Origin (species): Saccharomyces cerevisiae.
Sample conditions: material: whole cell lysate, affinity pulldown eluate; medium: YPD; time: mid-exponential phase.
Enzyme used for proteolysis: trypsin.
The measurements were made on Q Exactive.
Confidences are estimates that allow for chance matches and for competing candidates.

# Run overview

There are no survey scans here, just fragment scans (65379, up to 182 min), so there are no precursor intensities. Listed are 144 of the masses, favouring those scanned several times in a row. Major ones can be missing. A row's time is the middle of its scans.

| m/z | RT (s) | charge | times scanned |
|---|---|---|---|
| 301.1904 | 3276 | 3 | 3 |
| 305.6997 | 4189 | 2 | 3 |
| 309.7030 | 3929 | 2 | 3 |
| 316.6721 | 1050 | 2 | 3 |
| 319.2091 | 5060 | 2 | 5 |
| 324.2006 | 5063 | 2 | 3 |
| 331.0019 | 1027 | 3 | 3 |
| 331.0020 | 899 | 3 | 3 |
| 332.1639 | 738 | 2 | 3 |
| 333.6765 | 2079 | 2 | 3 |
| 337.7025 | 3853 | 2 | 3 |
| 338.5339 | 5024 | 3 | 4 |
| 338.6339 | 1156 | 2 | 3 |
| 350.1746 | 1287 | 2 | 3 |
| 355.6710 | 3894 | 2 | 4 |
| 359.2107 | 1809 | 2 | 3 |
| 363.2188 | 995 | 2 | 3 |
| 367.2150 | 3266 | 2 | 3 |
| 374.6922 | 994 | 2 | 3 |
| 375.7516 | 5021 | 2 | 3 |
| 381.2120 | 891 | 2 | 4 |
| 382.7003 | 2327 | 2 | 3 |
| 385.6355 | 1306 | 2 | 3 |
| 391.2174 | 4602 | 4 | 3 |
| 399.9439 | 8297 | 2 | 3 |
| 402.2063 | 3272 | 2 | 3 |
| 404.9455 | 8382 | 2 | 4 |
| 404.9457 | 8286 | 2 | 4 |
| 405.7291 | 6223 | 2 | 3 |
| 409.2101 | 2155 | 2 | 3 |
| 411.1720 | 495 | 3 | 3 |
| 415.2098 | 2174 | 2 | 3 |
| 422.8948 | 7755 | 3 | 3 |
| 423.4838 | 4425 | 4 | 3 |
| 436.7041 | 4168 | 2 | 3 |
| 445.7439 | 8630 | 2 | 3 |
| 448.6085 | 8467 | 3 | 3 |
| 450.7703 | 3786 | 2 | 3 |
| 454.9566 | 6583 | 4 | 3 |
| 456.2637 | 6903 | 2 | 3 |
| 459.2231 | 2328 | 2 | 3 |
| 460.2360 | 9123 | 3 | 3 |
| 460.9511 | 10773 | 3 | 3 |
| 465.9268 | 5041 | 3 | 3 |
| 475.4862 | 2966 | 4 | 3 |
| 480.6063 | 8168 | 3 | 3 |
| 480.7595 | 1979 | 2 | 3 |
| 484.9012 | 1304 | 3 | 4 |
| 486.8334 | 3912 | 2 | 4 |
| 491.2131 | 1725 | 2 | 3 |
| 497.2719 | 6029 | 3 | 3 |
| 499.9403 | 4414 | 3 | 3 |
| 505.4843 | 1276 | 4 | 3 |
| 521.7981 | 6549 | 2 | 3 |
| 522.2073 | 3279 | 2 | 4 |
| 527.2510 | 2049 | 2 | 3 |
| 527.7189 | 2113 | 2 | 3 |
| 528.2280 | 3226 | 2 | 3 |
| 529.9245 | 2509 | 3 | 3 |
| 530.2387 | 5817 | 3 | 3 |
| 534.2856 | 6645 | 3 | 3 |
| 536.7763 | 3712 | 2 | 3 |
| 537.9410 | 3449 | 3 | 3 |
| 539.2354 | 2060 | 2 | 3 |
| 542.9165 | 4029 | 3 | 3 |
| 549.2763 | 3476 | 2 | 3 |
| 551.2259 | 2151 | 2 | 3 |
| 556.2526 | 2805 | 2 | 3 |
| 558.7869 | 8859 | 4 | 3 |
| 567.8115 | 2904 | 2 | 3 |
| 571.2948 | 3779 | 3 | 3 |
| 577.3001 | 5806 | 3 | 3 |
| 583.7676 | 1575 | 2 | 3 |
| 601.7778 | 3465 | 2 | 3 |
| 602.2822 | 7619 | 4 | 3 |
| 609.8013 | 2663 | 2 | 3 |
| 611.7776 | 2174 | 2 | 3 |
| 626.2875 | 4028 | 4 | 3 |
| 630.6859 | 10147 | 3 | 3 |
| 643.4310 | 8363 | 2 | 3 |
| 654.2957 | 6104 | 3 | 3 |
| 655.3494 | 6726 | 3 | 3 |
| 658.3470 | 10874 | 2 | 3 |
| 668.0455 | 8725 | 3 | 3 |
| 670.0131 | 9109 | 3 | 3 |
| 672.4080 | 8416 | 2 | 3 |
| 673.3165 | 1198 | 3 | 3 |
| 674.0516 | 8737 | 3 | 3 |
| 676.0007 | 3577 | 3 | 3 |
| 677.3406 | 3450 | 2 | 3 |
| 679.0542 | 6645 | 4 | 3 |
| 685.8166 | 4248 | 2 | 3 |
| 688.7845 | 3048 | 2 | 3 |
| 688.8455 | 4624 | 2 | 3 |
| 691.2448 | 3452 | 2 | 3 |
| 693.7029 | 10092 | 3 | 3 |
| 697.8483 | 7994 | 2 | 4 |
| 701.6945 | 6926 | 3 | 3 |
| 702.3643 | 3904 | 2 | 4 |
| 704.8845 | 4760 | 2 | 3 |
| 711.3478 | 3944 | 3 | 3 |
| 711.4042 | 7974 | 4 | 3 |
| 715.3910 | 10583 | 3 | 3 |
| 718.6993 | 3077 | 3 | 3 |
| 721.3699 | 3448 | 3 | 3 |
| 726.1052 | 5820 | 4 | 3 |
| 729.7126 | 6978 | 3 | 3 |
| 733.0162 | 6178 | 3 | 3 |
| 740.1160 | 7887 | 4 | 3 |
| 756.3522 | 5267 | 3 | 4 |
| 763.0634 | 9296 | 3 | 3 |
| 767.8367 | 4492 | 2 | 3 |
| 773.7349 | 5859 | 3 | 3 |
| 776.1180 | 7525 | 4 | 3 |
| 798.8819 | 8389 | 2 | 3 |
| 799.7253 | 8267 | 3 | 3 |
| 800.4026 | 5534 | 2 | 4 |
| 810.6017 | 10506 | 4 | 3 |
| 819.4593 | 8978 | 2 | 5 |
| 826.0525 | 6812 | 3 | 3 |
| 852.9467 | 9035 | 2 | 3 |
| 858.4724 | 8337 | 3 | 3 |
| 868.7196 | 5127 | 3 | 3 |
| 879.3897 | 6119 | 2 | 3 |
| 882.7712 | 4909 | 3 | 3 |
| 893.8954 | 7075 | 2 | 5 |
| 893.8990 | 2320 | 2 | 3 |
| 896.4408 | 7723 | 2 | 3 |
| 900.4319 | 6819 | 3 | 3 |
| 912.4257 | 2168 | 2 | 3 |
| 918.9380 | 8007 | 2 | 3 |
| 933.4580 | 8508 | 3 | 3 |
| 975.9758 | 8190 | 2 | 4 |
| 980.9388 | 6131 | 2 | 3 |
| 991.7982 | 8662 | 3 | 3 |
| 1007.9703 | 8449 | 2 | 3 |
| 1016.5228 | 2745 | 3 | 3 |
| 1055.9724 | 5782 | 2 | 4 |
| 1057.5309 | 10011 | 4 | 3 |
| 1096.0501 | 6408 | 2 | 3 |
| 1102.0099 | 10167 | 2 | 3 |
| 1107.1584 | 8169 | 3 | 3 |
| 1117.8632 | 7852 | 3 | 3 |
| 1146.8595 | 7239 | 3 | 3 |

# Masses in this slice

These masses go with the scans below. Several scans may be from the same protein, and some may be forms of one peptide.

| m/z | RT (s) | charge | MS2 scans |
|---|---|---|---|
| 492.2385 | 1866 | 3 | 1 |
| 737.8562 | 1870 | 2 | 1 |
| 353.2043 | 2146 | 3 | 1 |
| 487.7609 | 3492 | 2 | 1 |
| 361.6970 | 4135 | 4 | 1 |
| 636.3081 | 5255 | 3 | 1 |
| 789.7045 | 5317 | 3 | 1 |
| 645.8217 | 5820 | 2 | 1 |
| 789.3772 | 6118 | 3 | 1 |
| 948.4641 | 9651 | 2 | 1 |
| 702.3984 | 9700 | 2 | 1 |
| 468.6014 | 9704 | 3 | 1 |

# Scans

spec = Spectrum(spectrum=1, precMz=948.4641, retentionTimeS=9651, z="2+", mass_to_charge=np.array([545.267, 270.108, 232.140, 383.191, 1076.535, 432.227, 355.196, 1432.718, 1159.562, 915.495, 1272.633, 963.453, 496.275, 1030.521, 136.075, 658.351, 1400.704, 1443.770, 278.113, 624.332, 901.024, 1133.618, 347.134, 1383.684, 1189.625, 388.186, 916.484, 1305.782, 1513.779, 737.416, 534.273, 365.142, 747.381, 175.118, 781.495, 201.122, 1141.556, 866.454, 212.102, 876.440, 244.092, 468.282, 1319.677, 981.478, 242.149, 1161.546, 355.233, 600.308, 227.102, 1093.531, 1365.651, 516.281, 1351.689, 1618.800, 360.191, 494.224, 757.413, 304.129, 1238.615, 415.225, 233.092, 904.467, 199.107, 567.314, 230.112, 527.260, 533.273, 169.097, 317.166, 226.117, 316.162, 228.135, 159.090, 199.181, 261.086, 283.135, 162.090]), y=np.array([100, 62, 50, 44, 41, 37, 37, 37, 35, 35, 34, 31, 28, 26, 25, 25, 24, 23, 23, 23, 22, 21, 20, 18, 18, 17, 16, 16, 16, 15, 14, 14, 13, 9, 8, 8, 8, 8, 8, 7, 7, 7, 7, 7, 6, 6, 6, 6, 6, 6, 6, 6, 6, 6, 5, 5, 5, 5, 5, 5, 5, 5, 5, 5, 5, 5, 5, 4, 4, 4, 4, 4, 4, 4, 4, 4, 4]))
What each peak is:
175.118: y1 +R
600.308: y4 +YYV
747.381: y5 +F
963.453: y7 +SE
1076.535: y8 +L
1189.625: y9 +I
1432.718: y11 +NE
1618.800: y13 +SV
278.113: b2 +YN
365.142: b3 +S
1513.779: y12-H2O
261.086: b2-NH3
347.134: b3-H2O
136.075: imm. Y
First choice: YNSVNEILSEFYYVR, probability 99%
Protein: DNA topoisomerase 2 (TOP2, P06786)

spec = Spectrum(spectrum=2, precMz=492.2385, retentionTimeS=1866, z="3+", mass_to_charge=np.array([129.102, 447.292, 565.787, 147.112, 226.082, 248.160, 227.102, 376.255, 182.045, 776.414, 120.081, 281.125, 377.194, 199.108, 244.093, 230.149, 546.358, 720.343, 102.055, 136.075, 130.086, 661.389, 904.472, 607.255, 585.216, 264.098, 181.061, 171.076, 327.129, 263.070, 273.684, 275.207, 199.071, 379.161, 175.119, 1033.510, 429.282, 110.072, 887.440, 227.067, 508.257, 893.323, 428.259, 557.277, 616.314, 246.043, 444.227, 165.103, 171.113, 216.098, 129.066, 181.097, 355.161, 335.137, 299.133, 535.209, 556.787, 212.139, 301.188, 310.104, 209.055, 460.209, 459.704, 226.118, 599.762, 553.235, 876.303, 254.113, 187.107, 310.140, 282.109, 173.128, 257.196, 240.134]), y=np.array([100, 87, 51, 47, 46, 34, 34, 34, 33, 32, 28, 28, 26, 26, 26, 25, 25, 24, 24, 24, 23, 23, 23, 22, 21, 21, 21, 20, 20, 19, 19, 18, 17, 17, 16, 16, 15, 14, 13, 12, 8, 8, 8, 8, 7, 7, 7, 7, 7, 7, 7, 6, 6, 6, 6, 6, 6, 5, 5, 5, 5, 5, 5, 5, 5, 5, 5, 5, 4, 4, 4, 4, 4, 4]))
What each peak is:
147.112: y1 +K
275.207: y2 +K
376.255: y3 +T
447.292: y4 +A
546.358: y5 +V
273.684: y5^2
661.389: y6 +D
776.414: y7 +D
904.472: y8 +Q
1033.510: y9 +E
565.787: y10^2 +P
616.314: y11^2 +T
244.093: b2 +EN
129.102: y1-H2O
130.086: y1-NH3
257.196: y2-H2O
429.282: y4-H2O
887.440: y8-NH3
444.227: y8-NH3^2
508.257: y9-H2O^2
556.787: y10-H2O^2
557.277: y10-NH3^2
226.082: b2-H2O
227.067: b2-NH3
327.129: b3-H2O
102.055: a1
216.098: a2
171.113: internal-VA
181.097: internal-TP-H2O
199.108: internal-TP
212.139: internal-TK-H2O
227.102: internal-PE
230.149: internal-TK
301.188: internal-ATK
355.161: internal-PEQ
585.216: internal-PEQDD
First choice: ENTPEQDDVATKK, probability 99%
Protein: DNA topoisomerase 2 (TOP2, P06786)

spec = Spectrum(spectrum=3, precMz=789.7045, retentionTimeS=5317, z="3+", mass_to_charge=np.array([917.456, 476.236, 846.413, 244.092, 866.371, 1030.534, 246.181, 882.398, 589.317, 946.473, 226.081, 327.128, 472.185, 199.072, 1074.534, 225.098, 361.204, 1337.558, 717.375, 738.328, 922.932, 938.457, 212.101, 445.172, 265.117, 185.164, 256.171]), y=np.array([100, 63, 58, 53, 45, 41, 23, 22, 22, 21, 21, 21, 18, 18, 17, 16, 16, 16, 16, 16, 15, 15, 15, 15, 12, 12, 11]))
What each peak is:
246.181: y2 +VK
361.204: y3 +D
476.236: y4 +N[Deamidated]
589.317: y5 +I
717.375: y6 +Q
846.413: y7 +E
917.456: y8 +A
1030.534: y9 +I
882.398: b8
1337.558: b12
212.101: internal-PN
327.128: internal-PND
First choice: EGKPYYGSPNDEIAEQIN[Deamidated]DVK, probability 90%
Protein: DNA topoisomerase 2 (TOP2, P06786)

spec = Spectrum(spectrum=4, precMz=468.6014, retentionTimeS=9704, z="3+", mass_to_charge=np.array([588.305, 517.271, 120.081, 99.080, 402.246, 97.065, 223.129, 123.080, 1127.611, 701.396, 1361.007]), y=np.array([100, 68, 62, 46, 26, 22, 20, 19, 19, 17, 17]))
What each peak is:
402.246: y3 +NIR
517.271: y4 +D
588.305: y5 +A
701.396: y6 +L
120.081: imm. F
First choice: ELILFSLADNIR, probability 90%
Protein: DNA topoisomerase 2 (TOP2, P06786)

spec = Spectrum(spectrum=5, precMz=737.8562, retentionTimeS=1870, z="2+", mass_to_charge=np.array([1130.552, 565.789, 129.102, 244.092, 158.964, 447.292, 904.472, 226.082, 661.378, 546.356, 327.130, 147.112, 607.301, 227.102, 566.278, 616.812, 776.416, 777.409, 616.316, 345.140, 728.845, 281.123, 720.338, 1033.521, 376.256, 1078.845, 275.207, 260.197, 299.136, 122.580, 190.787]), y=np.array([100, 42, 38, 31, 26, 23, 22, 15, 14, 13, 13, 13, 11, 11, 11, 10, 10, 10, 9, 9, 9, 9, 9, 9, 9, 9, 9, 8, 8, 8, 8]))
The same neutral mass as scan 2, in a different charge state and at about the same time. The peaks in common include that scan's y4, y5, y6, y7, y8, y9, y10^2 and y11^2.
What each peak is:
147.112: y1 +K
275.207: y2 +K
376.256: y3 +T
447.292: y4 +A
546.356: y5 +V
661.378: y6 +D
776.416: y7 +D
904.472: y8 +Q
1033.521: y9 +E
1130.552: y10 +P
565.789: y10^2
616.316: y11^2 +T
244.092: b2 +EN
345.140: b3 +T
129.102: y1-H2O
607.301: y11-H2O^2
226.082: b2-H2O
327.130: b3-H2O
728.845: prec-H2O^2
227.102: internal-PE
First choice: ENTPEQDDVATKK, probability 99%
Protein: DNA topoisomerase 2 (TOP2, P06786)

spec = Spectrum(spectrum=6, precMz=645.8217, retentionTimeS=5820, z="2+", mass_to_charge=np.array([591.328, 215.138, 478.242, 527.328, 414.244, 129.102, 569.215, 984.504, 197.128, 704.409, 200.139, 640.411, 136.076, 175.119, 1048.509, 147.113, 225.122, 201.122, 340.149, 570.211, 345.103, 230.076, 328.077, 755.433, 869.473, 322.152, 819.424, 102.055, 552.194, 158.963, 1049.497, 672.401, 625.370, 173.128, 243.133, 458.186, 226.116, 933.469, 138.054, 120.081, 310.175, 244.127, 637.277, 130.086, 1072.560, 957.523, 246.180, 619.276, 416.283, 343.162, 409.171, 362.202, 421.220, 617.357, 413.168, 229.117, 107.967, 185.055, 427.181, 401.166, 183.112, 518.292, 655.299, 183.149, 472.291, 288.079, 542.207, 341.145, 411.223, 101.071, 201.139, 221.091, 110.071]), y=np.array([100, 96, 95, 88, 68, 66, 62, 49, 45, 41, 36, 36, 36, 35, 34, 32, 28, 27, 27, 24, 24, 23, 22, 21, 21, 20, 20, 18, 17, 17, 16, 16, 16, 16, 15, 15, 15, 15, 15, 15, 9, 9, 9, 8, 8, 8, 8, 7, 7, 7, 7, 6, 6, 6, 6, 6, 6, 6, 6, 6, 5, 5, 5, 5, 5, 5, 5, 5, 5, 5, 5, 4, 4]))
What each peak is:
175.119: y1 +R
322.152: y2 +M[Oxidation]
421.220: y3 +V
478.242: y4 +G
591.328: y5 +L
704.409: y6 +I
819.424: y7 +D
933.469: y8 +N
1048.509: y9 +D
243.133: b2 +EL
414.244: y4-CH4SO
527.328: y5-CH4SO
640.411: y6-CH4SO
755.433: y7-CH4SO
984.504: y9-CH4SO
225.122: b2-H2O
340.149: b3-H2O
569.215: b5-H2O
102.055: a1
215.138: a2
201.122: internal-LD-CO
229.117: internal-LD
230.076: internal-DN
343.162: internal-LDN
345.103: internal-DND
458.186: internal-LDND
First choice: ELDNDILGVM[Oxidation]R, probability 99%
Protein: DNA topoisomerase 2 (TOP2, P06786)

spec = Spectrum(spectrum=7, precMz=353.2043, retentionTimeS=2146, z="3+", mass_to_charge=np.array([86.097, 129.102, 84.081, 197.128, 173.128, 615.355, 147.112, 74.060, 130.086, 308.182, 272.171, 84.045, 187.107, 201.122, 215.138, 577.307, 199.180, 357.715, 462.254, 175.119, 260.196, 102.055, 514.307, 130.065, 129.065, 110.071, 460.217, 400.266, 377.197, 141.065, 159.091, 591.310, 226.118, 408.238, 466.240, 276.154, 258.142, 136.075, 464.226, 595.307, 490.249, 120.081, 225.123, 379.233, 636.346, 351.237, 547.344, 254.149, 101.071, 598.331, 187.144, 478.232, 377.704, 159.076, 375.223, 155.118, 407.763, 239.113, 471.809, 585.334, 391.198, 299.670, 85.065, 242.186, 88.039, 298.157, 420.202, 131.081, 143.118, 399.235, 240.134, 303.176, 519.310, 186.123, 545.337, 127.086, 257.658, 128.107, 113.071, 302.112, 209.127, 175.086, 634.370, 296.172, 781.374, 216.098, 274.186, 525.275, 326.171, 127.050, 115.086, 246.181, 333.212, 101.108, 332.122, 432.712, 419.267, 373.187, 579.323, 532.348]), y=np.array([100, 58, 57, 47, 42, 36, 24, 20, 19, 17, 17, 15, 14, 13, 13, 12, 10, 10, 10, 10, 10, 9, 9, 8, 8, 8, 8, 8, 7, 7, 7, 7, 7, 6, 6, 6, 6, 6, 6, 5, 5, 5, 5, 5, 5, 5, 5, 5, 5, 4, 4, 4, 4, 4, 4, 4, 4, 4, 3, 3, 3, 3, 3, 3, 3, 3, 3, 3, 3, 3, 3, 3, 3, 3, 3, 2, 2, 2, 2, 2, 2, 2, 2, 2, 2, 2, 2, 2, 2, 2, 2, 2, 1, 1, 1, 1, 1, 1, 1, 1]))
What each peak is:
175.119: y1 +R
272.171: y2 +P
400.266: y3 +K
514.307: y4 +N
257.658: y4^2
615.355: y5 +T
308.182: y5^2
357.715: y6^2 +V
408.238: y7^2 +T
598.331: y5-NH3
299.670: y5-NH3^2
399.235: y7-H2O^2
225.123: b2-H2O
326.171: b3-H2O
102.055: a1
215.138: a2
74.060: imm. T
84.045: imm. E-H2O
84.081: imm. K-NH3
86.097: imm. L/I
101.108: imm. K
First choice: ELTVTNKPR, probability 99%
Protein: DNA topoisomerase 2 (TOP2, P06786)

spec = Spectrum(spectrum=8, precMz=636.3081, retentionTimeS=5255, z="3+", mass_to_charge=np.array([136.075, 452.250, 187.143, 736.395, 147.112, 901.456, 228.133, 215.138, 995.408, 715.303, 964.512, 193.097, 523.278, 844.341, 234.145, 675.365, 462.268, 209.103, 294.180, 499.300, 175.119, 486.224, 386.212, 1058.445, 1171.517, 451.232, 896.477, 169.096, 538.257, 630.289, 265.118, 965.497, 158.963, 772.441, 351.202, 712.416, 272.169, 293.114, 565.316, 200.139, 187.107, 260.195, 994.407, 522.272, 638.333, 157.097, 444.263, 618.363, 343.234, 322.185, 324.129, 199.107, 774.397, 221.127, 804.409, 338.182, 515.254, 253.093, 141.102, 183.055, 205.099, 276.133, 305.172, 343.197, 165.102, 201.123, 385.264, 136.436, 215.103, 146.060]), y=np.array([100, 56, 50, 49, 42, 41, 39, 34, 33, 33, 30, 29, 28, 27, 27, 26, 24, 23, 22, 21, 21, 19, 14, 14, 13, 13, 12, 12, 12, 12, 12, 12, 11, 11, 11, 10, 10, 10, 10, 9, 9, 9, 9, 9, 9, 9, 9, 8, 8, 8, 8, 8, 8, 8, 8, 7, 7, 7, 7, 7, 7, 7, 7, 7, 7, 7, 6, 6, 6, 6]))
What each peak is:
147.112: y1 +K
234.145: y2 +S
486.224: y4 +HD
715.303: y6 +ND
844.341: y7 +E
1058.445: y9 +DV
1171.517: y10 +L
215.138: b2 +TL
538.257: b5 +AHD
736.395: b7 +VV
964.512: b9 +LD
523.278: b10-H2O^2
187.143: a2
322.185: internal-LAH
324.129: internal-AHD
451.232: internal-HDVV
First choice: TLAHDVVLDVENDHDSK, probability 99%
Protein: Protein ZDS2 (ZDS2, P54786)

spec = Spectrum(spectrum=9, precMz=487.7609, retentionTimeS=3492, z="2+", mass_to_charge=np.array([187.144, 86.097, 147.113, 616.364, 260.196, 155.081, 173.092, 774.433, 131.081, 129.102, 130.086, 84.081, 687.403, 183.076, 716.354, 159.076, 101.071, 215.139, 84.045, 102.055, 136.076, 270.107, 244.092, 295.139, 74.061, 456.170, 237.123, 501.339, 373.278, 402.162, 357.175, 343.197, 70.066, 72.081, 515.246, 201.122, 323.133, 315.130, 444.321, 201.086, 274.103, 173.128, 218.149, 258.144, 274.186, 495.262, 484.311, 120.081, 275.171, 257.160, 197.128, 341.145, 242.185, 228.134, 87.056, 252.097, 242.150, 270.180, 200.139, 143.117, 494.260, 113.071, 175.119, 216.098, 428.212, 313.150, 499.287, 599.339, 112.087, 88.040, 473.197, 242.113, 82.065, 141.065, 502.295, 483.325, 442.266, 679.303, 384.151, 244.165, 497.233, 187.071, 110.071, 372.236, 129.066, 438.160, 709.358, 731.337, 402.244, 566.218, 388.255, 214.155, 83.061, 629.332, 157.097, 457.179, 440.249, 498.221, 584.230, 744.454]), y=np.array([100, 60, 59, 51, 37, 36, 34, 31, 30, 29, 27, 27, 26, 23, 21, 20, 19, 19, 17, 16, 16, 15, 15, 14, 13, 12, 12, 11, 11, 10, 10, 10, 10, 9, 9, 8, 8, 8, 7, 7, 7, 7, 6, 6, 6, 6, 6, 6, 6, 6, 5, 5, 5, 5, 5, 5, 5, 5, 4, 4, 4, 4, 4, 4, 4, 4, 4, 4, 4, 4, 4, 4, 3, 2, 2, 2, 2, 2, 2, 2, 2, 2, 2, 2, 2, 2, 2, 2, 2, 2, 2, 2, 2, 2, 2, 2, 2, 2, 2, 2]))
What each peak is:
147.113: y1 +K
260.196: y2 +L
373.278: y3 +I
501.339: y4 +Q
616.364: y5 +D
687.403: y6 +A
774.433: y7 +S
201.086: b2 +EA
129.102: y1-H2O
130.086: y1-NH3
242.185: y2-H2O
483.325: y4-H2O
484.311: y4-NH3
599.339: y5-NH3
183.076: b2-H2O
270.107: b3-H2O
341.145: b4-H2O
456.170: b5-H2O
584.230: b6-H2O
102.055: a1
173.092: a2
274.103: internal-SAD
315.130: internal-ADQ
357.175: internal-DQI
402.162: internal-SADQ
428.212: internal-ADQI
84.045: imm. E-H2O
84.081: imm. K-NH3
86.097: imm. L/I
88.040: imm. D
101.071: imm. Q
First choice: EASADQILK, probability 99%
Protein: DNA topoisomerase 2 (TOP2, P06786)

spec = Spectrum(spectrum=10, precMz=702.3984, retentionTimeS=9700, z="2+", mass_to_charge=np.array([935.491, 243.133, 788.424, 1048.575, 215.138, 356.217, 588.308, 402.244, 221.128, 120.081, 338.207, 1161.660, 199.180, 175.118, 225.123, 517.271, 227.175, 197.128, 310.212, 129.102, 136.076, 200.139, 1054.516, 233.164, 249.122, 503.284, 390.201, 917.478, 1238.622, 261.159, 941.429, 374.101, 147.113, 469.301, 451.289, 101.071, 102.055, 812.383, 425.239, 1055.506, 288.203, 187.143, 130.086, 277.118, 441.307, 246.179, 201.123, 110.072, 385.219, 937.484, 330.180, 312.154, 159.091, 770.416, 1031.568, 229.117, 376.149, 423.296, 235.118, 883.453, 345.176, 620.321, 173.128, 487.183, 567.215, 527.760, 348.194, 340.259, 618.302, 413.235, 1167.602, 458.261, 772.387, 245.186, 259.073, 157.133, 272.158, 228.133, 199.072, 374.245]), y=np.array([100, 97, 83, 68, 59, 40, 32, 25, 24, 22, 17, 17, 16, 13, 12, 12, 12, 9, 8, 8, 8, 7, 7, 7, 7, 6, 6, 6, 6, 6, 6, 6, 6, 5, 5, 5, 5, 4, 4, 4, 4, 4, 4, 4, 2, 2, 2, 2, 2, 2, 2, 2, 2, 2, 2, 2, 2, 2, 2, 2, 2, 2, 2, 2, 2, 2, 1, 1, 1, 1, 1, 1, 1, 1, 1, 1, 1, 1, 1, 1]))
Same neutral mass as scan 4, in a different charge state and at about the same time. Shared peaks include that scan's y3, y4 and y5.
What each peak is:
175.118: y1 +R
288.203: y2 +I
402.244: y3 +N
517.271: y4 +D
588.308: y5 +A
788.424: y7 +SL
935.491: y8 +F
1048.575: y9 +L
1161.660: y10 +I
243.133: b2 +EL
356.217: b3 +I
469.301: b4 +L
385.219: y3-NH3
770.416: y7-H2O
917.478: y8-H2O
225.123: b2-H2O
338.207: b3-H2O
451.289: b4-H2O
102.055: a1
215.138: a2
441.307: a4
173.128: internal-SL-CO
199.180: internal-LI-CO
200.139: internal-NI-CO
201.123: internal-SL
227.175: internal-LI
228.133: internal-NI
233.164: internal-LF-CO
261.159: internal-LF
272.158: internal-SLA
330.180: internal-LFS-H2O
340.259: internal-LIL
348.194: internal-LFS
374.245: internal-ILF
120.081: imm. F
First choice: ELILFSLADNIR, probability 99%
Protein: DNA topoisomerase 2 (TOP2, P06786)

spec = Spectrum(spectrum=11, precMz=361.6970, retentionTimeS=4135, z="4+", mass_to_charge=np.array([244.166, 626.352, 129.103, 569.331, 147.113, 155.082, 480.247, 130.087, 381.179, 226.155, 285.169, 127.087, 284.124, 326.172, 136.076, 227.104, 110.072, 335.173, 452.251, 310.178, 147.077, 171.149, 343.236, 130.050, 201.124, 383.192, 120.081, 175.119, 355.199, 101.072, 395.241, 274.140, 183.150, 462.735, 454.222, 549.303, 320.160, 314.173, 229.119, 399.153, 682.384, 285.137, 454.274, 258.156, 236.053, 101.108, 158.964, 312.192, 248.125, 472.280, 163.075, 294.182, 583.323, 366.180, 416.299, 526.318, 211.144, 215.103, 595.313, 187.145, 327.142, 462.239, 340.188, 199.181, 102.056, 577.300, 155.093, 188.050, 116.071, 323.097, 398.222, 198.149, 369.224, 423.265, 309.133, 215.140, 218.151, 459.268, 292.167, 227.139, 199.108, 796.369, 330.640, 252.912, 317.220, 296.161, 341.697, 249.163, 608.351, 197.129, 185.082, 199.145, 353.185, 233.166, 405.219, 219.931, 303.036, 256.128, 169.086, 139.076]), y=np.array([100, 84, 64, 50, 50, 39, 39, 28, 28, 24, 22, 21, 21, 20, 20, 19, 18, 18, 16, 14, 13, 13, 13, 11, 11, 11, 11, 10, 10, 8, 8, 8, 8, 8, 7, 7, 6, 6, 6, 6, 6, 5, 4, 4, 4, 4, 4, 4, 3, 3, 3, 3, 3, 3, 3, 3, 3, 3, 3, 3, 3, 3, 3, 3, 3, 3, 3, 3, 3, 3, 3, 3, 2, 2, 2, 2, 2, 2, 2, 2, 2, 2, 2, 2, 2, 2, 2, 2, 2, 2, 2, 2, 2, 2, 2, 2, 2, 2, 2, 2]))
What each peak is:
147.113: y1 +K
310.178: y2 +Y
423.265: y3 +L
526.318: b4
312.192: b5^2 +P
405.219: b7^2 +AD
462.735: b8^2 +D
129.103: y1-H2O
130.087: y1-NH3
292.167: y2-H2O
147.077: y2-NH3^2
454.222: b8-NH3^2
101.108: a1
110.072: imm. H
120.081: imm. F
136.076: imm. Y
First choice: KIFHPADDPLYK, probability 98%
Protein: DNA topoisomerase 2 (TOP2, P06786)

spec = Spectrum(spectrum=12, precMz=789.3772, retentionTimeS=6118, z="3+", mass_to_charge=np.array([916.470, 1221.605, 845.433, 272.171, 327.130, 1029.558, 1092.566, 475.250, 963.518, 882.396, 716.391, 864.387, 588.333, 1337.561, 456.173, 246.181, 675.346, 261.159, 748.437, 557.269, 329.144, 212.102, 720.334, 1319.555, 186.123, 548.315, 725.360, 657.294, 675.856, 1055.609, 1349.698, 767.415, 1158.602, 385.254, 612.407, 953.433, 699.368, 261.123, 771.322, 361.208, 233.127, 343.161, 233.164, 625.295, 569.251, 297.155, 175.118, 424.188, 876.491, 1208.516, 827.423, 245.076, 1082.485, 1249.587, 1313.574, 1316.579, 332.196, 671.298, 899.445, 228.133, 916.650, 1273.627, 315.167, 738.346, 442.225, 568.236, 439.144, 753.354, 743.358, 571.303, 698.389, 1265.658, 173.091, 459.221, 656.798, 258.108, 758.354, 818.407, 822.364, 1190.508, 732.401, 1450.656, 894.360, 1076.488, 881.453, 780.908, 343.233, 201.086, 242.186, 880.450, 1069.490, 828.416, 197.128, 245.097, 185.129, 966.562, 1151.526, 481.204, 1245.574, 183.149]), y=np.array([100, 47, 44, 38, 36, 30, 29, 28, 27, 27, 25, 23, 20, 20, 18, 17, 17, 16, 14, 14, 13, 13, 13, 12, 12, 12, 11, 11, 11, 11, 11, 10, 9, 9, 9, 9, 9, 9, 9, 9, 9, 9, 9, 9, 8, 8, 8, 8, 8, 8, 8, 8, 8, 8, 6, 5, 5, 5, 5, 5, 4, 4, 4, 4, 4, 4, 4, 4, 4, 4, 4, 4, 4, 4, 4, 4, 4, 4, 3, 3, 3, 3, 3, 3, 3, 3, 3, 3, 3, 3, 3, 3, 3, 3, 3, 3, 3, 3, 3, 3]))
Against scan 3, the neutral mass is about 0.98 Da lighter. Recurring here: scan 3's b8, b12, y2 and y3. Shifted by that mass: scan 3's y4 to 475.250, y5 to 588.333, y6 to 716.391, y7 to 845.433, y8 to 916.470.
What each peak is:
246.181: y2 +VK
361.208: y3 +D
475.250: y4 +N
588.333: y5 +I
716.391: y6 +Q
845.433: y7 +E
916.470: y8 +A
1029.558: y9 +I
1158.602: y10 +E
1273.627: y11 +D
315.167: b3 +EGK
738.346: b6 +PYY
882.396: b8 +GS
1208.516: b11 +PND
1337.561: b12 +E
1450.656: b13 +I
571.303: y5-NH3
698.389: y6-H2O
699.368: y6-NH3
827.423: y7-H2O
828.416: y7-NH3
899.445: y8-NH3
297.155: b3-H2O
557.269: b5-H2O
720.334: b6-H2O
864.387: b8-H2O
1190.508: b11-H2O
1319.555: b12-H2O
173.091: internal-AE-CO
185.129: internal-IA
186.123: internal-GK
201.086: internal-AE
212.102: internal-PN
228.133: internal-IN
233.127: internal-PY-CO
245.076: internal-DE
258.108: internal-EQ
261.123: internal-PY
327.130: internal-PND
329.144: internal-AEQ
343.161: internal-IND
424.188: internal-PYY
456.173: internal-PNDE
481.204: internal-PYYG
568.236: internal-PYYGS
569.251: internal-PNDEI
First choice: EGKPYYGSPNDEIAEQINDVK, probability 99%
Protein: DNA topoisomerase 2 (TOP2, P06786)

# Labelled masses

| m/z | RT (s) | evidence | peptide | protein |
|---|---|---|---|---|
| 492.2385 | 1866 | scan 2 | ENTPEQDDVATKK | TOP2 |
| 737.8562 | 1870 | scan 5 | ENTPEQDDVATKK | TOP2 |
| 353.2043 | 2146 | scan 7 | ELTVTNKPR | TOP2 |
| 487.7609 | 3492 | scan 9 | EASADQILK | TOP2 |
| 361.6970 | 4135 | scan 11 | KIFHPADDPLYK | TOP2 |
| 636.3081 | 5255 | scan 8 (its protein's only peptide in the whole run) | TLAHDVVLDVENDHDSK | ZDS2 (rests on one peptide) |
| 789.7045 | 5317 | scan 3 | EGKPYYGSPNDEIAEQIN[Deamidated]DVK | TOP2 |
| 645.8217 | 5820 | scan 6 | ELDNDILGVM[Oxidation]R | TOP2 |
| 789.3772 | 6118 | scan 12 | EGKPYYGSPNDEIAEQINDVK | TOP2 |
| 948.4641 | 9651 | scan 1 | YNSVNEILSEFYYVR | TOP2 |
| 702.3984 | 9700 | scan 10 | ELILFSLADNIR | TOP2 |
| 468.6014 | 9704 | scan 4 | ELILFSLADNIR | TOP2 |

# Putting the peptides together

- Scans 1, 2, 3, 4, 5, 6, 7, 9, 10, 11 and 12: 8 peptides of DNA topoisomerase 2 (TOP2, P06786). These scans cover residues 210-220, 483-491, 679-690, 793-804, 987-1001, 1037-1045, 1063-1083 and 1312-1324 of its 1428 residues.